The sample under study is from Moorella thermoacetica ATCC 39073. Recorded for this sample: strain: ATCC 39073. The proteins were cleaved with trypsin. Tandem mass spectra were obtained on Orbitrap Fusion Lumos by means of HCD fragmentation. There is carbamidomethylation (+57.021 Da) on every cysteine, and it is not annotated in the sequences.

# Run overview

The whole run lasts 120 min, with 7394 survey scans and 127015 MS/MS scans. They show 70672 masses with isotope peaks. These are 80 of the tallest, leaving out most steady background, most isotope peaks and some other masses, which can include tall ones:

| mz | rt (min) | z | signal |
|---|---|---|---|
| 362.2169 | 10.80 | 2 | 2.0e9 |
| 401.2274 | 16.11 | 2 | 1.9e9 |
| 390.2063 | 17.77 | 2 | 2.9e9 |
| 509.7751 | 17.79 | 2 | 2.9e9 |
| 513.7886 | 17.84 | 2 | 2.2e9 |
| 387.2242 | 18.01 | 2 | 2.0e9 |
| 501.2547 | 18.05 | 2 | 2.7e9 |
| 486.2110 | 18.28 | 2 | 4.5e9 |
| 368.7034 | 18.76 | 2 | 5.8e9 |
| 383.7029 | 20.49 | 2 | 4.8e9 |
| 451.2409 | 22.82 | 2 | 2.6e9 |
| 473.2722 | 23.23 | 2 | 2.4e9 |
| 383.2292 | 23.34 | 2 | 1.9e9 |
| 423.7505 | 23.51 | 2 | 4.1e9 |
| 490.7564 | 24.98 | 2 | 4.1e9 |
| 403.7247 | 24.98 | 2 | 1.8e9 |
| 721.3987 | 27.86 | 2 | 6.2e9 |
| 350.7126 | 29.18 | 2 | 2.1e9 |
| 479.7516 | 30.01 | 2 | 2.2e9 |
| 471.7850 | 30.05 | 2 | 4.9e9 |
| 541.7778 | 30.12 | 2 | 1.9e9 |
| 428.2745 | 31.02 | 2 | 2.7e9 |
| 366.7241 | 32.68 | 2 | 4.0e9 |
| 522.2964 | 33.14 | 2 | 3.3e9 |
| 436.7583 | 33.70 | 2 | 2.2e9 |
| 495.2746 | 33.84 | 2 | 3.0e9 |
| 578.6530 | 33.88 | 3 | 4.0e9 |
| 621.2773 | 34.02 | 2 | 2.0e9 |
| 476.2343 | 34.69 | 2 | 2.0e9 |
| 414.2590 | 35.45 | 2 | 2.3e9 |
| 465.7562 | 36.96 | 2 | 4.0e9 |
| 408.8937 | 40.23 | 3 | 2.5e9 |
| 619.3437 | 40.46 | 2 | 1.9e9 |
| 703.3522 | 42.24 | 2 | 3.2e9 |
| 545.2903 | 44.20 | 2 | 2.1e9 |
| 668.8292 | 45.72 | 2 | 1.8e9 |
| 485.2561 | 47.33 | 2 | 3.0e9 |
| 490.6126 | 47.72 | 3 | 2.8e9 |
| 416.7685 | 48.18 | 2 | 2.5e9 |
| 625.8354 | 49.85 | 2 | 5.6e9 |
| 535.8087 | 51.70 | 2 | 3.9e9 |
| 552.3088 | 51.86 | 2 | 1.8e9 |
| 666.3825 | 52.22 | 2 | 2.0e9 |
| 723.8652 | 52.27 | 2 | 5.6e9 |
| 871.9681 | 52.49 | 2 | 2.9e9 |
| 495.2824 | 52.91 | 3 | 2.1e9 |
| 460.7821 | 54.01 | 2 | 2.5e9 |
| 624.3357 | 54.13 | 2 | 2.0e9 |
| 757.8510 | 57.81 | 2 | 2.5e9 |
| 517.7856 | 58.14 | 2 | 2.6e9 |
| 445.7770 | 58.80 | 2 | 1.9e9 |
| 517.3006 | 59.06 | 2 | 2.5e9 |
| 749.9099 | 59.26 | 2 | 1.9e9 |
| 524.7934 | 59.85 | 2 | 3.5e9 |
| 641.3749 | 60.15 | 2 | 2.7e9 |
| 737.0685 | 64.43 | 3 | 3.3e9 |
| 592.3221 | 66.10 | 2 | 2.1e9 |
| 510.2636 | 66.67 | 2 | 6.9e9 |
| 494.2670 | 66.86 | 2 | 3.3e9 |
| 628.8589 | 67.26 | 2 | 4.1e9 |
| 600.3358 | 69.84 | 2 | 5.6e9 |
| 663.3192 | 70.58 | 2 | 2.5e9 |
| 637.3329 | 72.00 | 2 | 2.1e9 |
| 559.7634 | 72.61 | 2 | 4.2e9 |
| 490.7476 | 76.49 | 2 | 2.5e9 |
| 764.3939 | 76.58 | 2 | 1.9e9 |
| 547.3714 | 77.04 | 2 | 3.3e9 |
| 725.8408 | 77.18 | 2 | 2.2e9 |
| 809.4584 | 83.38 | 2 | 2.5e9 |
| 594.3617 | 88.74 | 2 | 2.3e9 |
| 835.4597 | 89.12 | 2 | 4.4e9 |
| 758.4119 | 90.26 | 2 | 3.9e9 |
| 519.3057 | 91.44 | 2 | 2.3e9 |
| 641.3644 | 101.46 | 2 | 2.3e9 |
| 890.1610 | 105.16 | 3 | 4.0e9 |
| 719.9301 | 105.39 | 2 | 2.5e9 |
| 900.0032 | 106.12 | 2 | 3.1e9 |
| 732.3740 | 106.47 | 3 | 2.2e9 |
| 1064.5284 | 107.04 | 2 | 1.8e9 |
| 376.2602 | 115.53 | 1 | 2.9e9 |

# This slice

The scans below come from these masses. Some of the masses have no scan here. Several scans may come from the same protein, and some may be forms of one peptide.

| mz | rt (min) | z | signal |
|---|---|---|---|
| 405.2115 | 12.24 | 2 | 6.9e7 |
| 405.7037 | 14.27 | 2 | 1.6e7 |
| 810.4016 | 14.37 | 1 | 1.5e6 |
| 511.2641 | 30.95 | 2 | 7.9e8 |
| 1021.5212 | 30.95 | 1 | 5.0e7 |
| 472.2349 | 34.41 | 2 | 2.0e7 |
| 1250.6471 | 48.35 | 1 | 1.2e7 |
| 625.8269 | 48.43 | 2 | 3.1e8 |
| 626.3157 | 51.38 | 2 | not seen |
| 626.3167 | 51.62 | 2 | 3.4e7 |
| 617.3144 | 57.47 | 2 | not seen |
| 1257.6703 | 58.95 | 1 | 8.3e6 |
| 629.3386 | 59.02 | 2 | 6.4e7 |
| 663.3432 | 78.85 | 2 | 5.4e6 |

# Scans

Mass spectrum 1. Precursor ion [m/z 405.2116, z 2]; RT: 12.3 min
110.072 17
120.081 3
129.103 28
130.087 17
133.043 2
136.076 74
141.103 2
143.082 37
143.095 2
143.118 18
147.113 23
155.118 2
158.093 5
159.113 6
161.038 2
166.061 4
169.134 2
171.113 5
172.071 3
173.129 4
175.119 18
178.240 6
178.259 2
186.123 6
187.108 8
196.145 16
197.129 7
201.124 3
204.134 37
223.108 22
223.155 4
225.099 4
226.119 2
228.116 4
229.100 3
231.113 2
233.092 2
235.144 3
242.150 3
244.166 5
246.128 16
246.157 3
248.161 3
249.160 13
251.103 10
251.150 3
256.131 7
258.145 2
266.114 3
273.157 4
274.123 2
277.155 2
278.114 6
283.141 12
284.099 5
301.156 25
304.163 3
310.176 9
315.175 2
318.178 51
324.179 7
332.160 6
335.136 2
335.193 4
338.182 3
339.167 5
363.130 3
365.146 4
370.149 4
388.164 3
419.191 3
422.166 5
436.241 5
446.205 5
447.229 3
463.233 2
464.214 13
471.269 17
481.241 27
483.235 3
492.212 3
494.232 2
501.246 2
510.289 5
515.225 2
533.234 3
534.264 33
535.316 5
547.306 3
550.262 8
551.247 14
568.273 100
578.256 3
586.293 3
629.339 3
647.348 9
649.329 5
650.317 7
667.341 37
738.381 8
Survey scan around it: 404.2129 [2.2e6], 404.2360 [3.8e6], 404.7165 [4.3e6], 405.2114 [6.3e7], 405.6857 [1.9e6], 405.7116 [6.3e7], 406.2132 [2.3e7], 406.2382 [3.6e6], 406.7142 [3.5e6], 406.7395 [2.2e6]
What it could be: {"AAVSYNGK": "almost certain"}
Peak annotations: 147.11 = y1 | 204.13 = y2 | 318.18 = y3 | 481.24 = y4 | 568.27 = y5 | 667.34 = y6 | 738.38 = y7 | 143.08 = b2 | 242.15 = b3 | 129.10 = y1-H2O | 130.09 = y1-NH3 | 186.12 = y2-H2O | 187.11 = y2-NH3 | 463.23 = y4-H2O | 464.21 = y4-NH3 | 550.26 = y5-H2O | 551.25 = y5-NH3 | 649.33 = y6-H2O | 650.32 = y6-NH3 | 143.12 = int(AV-CO) | 171.11 = int(AV) | 172.07 = int(NG) | 223.11 = int(SY-CO) | 233.09 = int(SY-H2O) | 251.10 = int(SY) | 258.15 = int(AVS) | 278.11 = int(YN) | 335.14 = int(YNG) | 365.15 = int(SYN) | 422.17 = int(SYNG) | 136.08 = immonium Y

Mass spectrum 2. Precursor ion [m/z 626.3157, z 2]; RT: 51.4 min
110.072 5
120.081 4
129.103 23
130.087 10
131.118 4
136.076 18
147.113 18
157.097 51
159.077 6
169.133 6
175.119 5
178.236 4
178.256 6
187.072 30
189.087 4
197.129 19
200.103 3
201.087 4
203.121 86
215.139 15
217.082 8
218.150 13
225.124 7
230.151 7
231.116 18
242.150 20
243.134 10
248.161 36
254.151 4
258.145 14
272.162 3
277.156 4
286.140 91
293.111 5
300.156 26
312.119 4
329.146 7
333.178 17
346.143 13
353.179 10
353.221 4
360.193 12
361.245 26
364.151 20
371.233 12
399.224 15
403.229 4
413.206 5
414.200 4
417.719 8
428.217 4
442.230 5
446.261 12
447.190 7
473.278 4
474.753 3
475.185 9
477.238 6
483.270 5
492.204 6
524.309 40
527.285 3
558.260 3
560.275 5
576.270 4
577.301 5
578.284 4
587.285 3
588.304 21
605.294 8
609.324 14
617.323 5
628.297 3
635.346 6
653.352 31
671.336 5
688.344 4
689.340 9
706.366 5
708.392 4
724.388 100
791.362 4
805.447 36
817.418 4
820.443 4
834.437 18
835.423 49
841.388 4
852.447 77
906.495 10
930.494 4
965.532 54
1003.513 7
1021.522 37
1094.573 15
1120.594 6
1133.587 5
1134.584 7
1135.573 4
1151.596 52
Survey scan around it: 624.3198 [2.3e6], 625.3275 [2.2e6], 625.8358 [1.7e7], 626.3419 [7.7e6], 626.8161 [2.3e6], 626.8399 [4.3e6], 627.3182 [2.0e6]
What it could be: {"MVDTPVYLN(+0.98)AK": "almost certain"}
Peak annotations: 147.11 = y1 | 218.15 = y2 | 333.18 = y3 | 446.26 = y4 | 609.32 = y5 | 708.39 = y6 | 805.45 = y7 | 403.23 = y7(2+) | 906.50 = y8 | 1021.52 = y9 | 1120.59 = y10 | 231.12 = b2 | 346.14 = b3 | 447.19 = b4 | 129.10 = y1-H2O | 130.09 = y1-NH3 | 1003.51 = y9-H2O | 203.12 = a2 | 300.16 = int(LN(+0.98)A) | 360.19 = int(PVY) | 413.21 = int(VDTP) | 473.28 = int(PVYL) | 588.30 = int(PVYLN(+0.98)) | 136.08 = immonium Y

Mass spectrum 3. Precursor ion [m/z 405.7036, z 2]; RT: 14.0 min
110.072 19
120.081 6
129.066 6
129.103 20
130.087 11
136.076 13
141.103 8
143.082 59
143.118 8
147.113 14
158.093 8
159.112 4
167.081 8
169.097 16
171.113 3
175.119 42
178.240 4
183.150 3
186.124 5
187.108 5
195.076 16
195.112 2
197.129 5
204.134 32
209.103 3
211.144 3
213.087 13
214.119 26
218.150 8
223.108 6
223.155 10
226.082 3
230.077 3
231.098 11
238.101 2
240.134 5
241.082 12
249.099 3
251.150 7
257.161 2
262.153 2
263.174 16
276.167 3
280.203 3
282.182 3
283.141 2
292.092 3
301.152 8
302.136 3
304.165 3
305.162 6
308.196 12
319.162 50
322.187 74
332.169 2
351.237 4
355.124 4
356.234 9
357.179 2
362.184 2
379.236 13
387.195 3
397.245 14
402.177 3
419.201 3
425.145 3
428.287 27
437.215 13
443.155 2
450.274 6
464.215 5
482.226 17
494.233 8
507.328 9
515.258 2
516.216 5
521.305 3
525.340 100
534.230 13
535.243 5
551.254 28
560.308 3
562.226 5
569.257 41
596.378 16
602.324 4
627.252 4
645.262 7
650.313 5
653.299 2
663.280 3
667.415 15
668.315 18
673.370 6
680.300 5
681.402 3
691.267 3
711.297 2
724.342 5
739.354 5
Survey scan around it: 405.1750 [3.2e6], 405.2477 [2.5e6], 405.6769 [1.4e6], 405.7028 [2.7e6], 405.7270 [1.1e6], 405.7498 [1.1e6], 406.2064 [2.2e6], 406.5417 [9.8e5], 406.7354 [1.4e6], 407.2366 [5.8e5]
Against scan 1, this peptide measures about 0.98 Da heavier. The peaks in common include that scan's b2, y1 and y2. Moved by the same mass: that scan's y3 to 319.16, y4 to 482.23, y5 to 569.26.
What it could be: {"AAVSYN(+0.98)GK": "almost certain"}
Peak annotations: 147.11 = y1 | 204.13 = y2 | 319.16 = y3 | 482.23 = y4 | 569.26 = y5 | 143.08 = b2 | 129.10 = y1-H2O | 130.09 = y1-NH3 | 186.12 = y2-H2O | 187.11 = y2-NH3 | 301.15 = y3-H2O | 302.14 = y3-NH3 | 464.22 = y4-H2O | 650.31 = y6-H2O | 136.08 = immonium Y

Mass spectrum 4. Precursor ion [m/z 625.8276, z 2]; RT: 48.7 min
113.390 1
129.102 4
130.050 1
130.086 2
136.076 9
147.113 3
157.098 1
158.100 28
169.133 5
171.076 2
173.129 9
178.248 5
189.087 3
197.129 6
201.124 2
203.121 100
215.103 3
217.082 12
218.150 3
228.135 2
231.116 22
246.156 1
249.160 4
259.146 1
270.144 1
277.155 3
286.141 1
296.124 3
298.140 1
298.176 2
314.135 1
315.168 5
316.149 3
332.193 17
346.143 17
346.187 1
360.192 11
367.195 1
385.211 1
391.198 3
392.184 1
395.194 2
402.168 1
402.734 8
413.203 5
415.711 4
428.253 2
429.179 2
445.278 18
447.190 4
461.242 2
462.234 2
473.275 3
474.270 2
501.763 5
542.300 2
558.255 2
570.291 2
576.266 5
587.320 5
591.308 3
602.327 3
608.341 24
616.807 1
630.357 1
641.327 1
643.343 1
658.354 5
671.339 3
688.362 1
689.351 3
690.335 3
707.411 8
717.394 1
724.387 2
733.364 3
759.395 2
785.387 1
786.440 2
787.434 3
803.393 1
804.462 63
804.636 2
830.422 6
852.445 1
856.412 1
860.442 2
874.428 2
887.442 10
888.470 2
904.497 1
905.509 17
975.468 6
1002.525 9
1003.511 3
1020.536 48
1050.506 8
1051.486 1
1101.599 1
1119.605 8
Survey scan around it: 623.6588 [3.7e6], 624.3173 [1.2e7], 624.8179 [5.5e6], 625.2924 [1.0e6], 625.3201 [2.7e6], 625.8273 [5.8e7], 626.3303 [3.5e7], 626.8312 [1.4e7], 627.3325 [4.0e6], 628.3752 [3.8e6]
Relative to scan 2, the neutral mass is about 0.98 Da lighter. Shared peaks include that scan's b2, b3, b4, y1 and y2. Moved by the same mass: that scan's y3 to 332.19, y4 to 445.28, y5 to 608.34, y6 to 707.41, y7 to 804.46.
What it could be: {"MVDTPVYLNAK": "almost certain"}
Peak annotations: 147.11 = y1 | 218.15 = y2 | 332.19 = y3 | 445.28 = y4 | 608.34 = y5 | 707.41 = y6 | 804.46 = y7 | 402.73 = y7(2+) | 905.51 = y8 | 1020.54 = y9 | 1119.61 = y10 | 231.12 = b2 | 346.14 = b3 | 447.19 = b4 | 129.10 = y1-H2O | 130.09 = y1-NH3 | 201.12 = y2-NH3 | 315.17 = y3-NH3 | 428.25 = y4-NH3 | 591.31 = y5-NH3 | 787.43 = y7-NH3 | 1002.53 = y9-H2O | 1003.51 = y9-NH3 | 501.76 = y9-H2O(2+) | 1101.60 = y10-H2O | 429.18 = b4-H2O | 203.12 = a2 | 169.13 = int(PV-CO) | 189.09 = int(DT-CO) | 197.13 = int(PV) | 215.10 = int(VD) | 217.08 = int(DT) | 228.14 = int(LN) | 249.16 = int(YL-CO) | 277.16 = int(YL) | 296.12 = int(DTP-H2O) | 298.14 = int(VDT-H2O) | 298.18 = int(TPV) | 314.14 = int(DTP) | 316.15 = int(VDT) | 360.19 = int(PVY) | 391.20 = int(YLN) | 413.20 = int(VDTP) | 461.24 = int(TPVY) | 462.23 = int(YLNA) | 473.28 = int(PVYL) | 587.32 = int(PVYLN) | 658.35 = int(PVYLNA) | 136.08 = immonium Y

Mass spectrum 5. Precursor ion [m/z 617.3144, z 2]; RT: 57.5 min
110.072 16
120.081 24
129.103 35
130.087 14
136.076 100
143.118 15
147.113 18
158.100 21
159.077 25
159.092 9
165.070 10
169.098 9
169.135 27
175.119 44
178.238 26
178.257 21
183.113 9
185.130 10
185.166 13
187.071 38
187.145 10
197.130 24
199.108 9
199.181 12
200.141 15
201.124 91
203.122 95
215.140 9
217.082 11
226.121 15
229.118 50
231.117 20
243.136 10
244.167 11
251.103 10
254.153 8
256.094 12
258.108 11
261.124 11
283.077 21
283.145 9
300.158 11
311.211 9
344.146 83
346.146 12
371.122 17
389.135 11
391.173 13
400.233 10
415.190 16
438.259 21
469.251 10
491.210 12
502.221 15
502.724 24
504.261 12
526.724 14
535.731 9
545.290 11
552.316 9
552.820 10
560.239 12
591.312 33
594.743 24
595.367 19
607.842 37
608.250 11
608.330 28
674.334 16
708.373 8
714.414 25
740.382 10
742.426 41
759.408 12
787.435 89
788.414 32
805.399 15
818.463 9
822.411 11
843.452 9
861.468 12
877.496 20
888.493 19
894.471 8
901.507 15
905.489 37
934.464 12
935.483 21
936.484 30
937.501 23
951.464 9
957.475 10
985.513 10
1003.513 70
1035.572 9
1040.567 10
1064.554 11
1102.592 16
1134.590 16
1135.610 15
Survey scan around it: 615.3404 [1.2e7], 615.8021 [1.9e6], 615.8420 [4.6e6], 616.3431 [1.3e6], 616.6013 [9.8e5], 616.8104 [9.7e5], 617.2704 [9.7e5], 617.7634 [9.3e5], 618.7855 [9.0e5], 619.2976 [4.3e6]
Compared with scan 4, the neutral mass is about 17.03 Da lighter. The peaks in common include scan 4's b2, b3 and y1. Shifted by that mass: scan 4's y5 to 591.31, y7 to 787.44, y8 to 888.49, y9 to 1003.51, y10 to 1102.59.
What it could be: {"MVDTPVYLN(-17.03)AK": "about even"}
Peak annotations: 147.11 = y1 | 591.31 = y5 | 787.44 = y7 | 888.49 = y8 | 1003.51 = y9 | 1102.59 = y10 | 231.12 = b2 | 346.15 = b3 | 129.10 = y1-H2O | 130.09 = y1-NH3 | 200.14 = y2-H2O | 201.12 = y2-NH3 | 985.51 = y9-H2O | 203.12 = a2 | 136.08 = immonium Y

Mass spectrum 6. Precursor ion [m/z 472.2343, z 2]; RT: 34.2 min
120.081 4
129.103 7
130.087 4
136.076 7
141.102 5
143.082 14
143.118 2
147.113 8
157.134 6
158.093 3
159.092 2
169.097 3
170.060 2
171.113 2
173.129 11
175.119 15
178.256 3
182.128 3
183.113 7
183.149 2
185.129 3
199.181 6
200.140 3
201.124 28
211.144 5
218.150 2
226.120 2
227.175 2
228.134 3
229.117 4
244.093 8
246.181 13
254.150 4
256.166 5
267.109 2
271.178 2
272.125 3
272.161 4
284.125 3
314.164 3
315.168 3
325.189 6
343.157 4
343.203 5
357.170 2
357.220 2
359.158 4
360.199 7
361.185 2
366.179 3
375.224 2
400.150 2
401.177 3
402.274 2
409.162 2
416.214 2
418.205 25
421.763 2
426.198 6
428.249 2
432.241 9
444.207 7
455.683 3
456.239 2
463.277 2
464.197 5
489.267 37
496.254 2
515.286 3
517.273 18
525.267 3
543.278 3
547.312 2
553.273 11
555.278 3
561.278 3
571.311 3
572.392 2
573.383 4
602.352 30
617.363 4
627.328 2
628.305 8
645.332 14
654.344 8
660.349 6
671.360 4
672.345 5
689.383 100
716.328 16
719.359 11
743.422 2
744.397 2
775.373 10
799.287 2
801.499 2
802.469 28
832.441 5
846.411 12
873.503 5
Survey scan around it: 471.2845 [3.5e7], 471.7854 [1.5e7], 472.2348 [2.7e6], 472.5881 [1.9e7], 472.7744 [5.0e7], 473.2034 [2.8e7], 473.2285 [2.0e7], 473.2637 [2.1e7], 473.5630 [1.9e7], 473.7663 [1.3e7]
What it could be: {"PADVEWAR": "highly likely"}
Peak annotations: 175.12 = y1 | 561.28 = y4 | 660.35 = y5 | 775.37 = y6 | 846.41 = y7 | 169.10 = b2 | 284.13 = b3 | 158.09 = y1-NH3 | 141.10 = a2 | 159.09 = immonium W

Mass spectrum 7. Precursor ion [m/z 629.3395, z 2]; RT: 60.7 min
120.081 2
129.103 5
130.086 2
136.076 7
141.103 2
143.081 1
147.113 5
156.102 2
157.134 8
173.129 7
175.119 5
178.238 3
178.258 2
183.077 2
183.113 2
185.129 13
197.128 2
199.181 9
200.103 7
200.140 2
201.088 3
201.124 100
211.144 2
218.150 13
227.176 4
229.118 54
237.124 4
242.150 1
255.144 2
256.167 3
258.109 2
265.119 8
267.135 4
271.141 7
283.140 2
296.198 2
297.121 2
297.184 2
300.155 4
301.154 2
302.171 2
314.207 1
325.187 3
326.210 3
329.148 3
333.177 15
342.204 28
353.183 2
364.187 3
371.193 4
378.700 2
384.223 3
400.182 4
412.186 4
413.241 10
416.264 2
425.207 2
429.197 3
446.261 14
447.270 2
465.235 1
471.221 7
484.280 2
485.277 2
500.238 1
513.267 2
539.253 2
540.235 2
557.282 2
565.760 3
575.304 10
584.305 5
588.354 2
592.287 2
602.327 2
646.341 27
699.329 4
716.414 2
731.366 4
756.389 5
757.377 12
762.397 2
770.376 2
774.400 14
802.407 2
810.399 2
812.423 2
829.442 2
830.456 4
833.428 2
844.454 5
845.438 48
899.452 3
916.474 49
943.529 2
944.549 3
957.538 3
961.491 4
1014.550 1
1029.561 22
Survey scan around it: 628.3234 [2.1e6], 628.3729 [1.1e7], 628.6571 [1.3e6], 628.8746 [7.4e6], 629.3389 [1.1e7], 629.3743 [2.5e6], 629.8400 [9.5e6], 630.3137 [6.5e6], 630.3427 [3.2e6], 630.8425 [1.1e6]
What it could be: {"DILAAQAEIDAK": "almost certain"}
Peak annotations: 147.11 = y1 | 218.15 = y2 | 333.18 = y3 | 446.26 = y4 | 575.30 = y5 | 646.34 = y6 | 774.40 = y7 | 845.44 = y8 | 916.47 = y9 | 1029.56 = y10 | 229.12 = b2 | 342.20 = b3 | 413.24 = b4 | 484.28 = b5 | 812.42 = b8 | 129.10 = y1-H2O | 130.09 = y1-NH3 | 200.14 = y2-H2O | 756.39 = y7-H2O | 757.38 = y7-NH3 | 378.70 = y7-H2O(2+) | 899.45 = y9-NH3 | 201.12 = a2 | 314.21 = a3 | 143.08 = int(AA) | 157.13 = int(LA-CO) | 183.08 = int(AE-H2O) | 185.13 = int(LA) | 199.18 = int(IL-CO) | 200.10 = int(AQ) | 201.09 = int(AE) | 227.18 = int(IL) | 256.17 = int(LAA) | 271.14 = int(AAQ) | 300.16 = int(IDA) | 329.15 = int(QAE) | 384.22 = int(LAAQ) | 400.18 = int(AQAE) | 429.20 = int(AEID)

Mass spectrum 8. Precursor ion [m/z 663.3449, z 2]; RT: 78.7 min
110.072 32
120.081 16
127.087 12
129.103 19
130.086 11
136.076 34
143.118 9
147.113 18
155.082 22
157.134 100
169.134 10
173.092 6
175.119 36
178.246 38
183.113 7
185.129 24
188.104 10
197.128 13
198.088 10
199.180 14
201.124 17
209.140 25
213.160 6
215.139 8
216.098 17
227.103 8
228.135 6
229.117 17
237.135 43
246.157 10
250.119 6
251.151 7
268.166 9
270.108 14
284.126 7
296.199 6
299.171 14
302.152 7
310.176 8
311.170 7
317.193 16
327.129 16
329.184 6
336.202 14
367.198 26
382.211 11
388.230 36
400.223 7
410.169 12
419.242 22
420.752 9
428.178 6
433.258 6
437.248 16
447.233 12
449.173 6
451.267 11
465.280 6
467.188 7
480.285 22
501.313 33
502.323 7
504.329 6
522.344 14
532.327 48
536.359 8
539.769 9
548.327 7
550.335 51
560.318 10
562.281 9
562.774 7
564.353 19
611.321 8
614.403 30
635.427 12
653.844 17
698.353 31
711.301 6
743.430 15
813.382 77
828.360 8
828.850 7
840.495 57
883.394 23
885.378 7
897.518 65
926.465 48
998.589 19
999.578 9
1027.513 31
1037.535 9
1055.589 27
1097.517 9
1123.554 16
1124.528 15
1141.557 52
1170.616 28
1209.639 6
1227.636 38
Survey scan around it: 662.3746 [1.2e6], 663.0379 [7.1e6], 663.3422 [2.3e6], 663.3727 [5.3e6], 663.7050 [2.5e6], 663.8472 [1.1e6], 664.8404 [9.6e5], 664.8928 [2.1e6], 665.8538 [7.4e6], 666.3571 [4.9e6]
What it could be: {"AINTLDSMLGYK": "almost certain"}
Peak annotations: 147.11 = y1 | 310.18 = y2 | 367.20 = y3 | 480.29 = y4 | 611.32 = y5 | 698.35 = y6 | 813.38 = y7 | 926.47 = y8 | 1027.51 = y9 | 1141.56 = y10 | 185.13 = b2 | 299.17 = b3 | 400.22 = b4 | 129.10 = y1-H2O | 130.09 = y1-NH3 | 1123.55 = y10-H2O | 1124.53 = y10-NH3 | 562.28 = y10-H2O(2+) | 562.77 = y10-NH3(2+) | 382.21 = b4-H2O | 157.13 = a2 | 302.15 = int(MLG) | 311.17 = int(INT-H2O) | 329.18 = int(INT) | 136.08 = immonium Y
Likely interfering peptide: HVVTLIPGDGTGPELIAAAR [z=3] - 175.12 = y1 | 237.14 = b2 | 246.16 = y2 | 317.19 = y3 | 336.20 = b3 | 388.23 = y4 | 437.25 = b4 | 501.31 = y5 | 550.34 = b5 | 614.40 = y6 | 840.50 = y8 | 897.52 = y9 | 1055.59 = y11 | 1170.62 = y12 | 1227.64 = y13

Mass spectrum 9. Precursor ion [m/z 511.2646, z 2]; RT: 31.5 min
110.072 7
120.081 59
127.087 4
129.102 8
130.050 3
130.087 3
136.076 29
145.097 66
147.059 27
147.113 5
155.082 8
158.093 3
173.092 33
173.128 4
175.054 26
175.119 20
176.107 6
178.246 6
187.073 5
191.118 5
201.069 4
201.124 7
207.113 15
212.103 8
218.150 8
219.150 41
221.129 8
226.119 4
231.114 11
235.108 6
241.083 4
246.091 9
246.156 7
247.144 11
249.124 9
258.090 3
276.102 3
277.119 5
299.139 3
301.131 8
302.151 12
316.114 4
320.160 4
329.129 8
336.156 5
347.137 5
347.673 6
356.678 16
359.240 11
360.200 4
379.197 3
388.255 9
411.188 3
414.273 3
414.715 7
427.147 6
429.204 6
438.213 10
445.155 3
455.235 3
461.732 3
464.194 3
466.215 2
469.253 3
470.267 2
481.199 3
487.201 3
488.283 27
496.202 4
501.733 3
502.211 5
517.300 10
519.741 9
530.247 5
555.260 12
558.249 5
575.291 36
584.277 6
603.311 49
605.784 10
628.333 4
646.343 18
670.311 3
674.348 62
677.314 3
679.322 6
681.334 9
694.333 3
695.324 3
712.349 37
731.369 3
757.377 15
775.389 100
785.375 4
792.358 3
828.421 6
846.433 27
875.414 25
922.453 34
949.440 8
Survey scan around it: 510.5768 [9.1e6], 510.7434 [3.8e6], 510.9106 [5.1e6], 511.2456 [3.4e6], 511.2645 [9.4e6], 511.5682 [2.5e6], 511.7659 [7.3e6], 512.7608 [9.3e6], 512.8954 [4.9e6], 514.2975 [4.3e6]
What it could be: {"VFEEEGIAK": "almost certain"}
Peak annotations: 147.11 = y1 | 218.15 = y2 | 388.26 = y4 | 517.30 = y5 | 646.34 = y6 | 775.39 = y7 | 922.45 = y8 | 461.73 = y8(2+) | 247.14 = b2 | 875.41 = b8 | 129.10 = y1-H2O | 130.09 = y1-NH3 | 201.12 = y2-NH3 | 628.33 = y6-H2O | 757.38 = y7-H2O | 379.20 = y7-H2O(2+) | 219.15 = a2 | 316.11 = int(EEG) | 445.16 = int(EEEG) | 120.08 = immonium F

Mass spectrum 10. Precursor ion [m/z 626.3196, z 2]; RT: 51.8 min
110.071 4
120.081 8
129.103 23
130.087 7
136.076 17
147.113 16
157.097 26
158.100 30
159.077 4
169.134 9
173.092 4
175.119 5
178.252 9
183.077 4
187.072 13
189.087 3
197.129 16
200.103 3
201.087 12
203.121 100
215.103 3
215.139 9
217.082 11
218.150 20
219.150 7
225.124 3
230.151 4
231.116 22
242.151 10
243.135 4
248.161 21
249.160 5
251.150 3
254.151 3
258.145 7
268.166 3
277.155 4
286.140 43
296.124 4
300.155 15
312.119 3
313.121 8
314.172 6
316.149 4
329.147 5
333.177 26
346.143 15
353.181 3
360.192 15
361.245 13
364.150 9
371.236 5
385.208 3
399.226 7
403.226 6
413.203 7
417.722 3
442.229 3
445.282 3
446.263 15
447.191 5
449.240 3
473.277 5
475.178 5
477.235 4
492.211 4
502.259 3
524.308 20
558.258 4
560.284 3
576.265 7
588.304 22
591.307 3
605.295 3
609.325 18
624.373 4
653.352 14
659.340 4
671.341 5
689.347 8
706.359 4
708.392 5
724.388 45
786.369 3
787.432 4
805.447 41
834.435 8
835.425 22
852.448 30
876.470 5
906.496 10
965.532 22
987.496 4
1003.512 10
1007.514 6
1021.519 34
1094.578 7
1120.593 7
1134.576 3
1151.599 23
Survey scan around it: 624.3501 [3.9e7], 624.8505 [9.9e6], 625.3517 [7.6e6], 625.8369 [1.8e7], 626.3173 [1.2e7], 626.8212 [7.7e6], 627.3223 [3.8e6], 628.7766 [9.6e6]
The same precursor as scan 2 and at about the same time. Shared peaks include scan 2's y4, y5, y6, y7, y7(2+), y8, y9 and y10.
What it could be: {"MVDTPVYLN(+0.98)AK": "almost certain"}
Peak annotations: 147.11 = y1 | 218.15 = y2 | 333.18 = y3 | 446.26 = y4 | 609.33 = y5 | 708.39 = y6 | 805.45 = y7 | 403.23 = y7(2+) | 906.50 = y8 | 1021.52 = y9 | 1120.59 = y10 | 231.12 = b2 | 346.14 = b3 | 447.19 = b4 | 129.10 = y1-H2O | 130.09 = y1-NH3 | 316.15 = y3-NH3 | 1003.51 = y9-H2O | 502.26 = y9-H2O(2+) | 203.12 = a2 | 300.16 = int(LN(+0.98)A) | 360.19 = int(PVY) | 413.20 = int(VDTP) | 473.28 = int(PVYL) | 588.30 = int(PVYLN(+0.98)) | 659.34 = int(PVYLN(+0.98)A) | 136.08 = immonium Y

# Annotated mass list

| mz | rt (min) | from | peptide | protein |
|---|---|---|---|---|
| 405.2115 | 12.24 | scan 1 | AAVSYNGK | Citrate lyase (Q2RLF5) |
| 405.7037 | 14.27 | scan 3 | AAVSYN(+0.98)GK | Citrate lyase (Q2RLF5) |
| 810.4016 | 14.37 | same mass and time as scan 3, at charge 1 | AAVSYN(+0.98)GK | Citrate lyase (Q2RLF5) |
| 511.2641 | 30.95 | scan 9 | VFEEEGIAK | Citrate lyase (Q2RLF5) |
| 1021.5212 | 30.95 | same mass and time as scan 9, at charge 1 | VFEEEGIAK | Citrate lyase (Q2RLF5) |
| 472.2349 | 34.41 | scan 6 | PADVEWAR | Citrate lyase (Q2RLF5) |
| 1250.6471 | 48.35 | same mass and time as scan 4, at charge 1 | MVDTPVYLNAK | Citrate lyase (Q2RLF5) |
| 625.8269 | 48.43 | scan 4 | MVDTPVYLNAK | Citrate lyase (Q2RLF5) |
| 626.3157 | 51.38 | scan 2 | MVDTPVYLN(+0.98)AK | Citrate lyase (Q2RLF5) |
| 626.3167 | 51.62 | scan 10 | MVDTPVYLN(+0.98)AK | Citrate lyase (Q2RLF5) |
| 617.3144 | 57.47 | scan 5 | MVDTPVYLN(-17.03)AK (uncertain) | Citrate lyase (Q2RLF5), if the peptide is right |
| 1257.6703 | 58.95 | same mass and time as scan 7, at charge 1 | DILAAQAEIDAK | Citrate lyase (Q2RLF5) |
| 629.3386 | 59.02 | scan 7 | DILAAQAEIDAK | Citrate lyase (Q2RLF5) |
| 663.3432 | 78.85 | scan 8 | AINTLDSMLGYK | cobD |

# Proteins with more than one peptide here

- Scans 1, 2, 3, 4, 6, 7, 9 and 10: 5 peptides of Citrate lyase (Moth_0400, Q2RLF5). These scans cover residues 238-245, 250-258 and 261-291 of its 298 residues. Scan 5 may belong here too.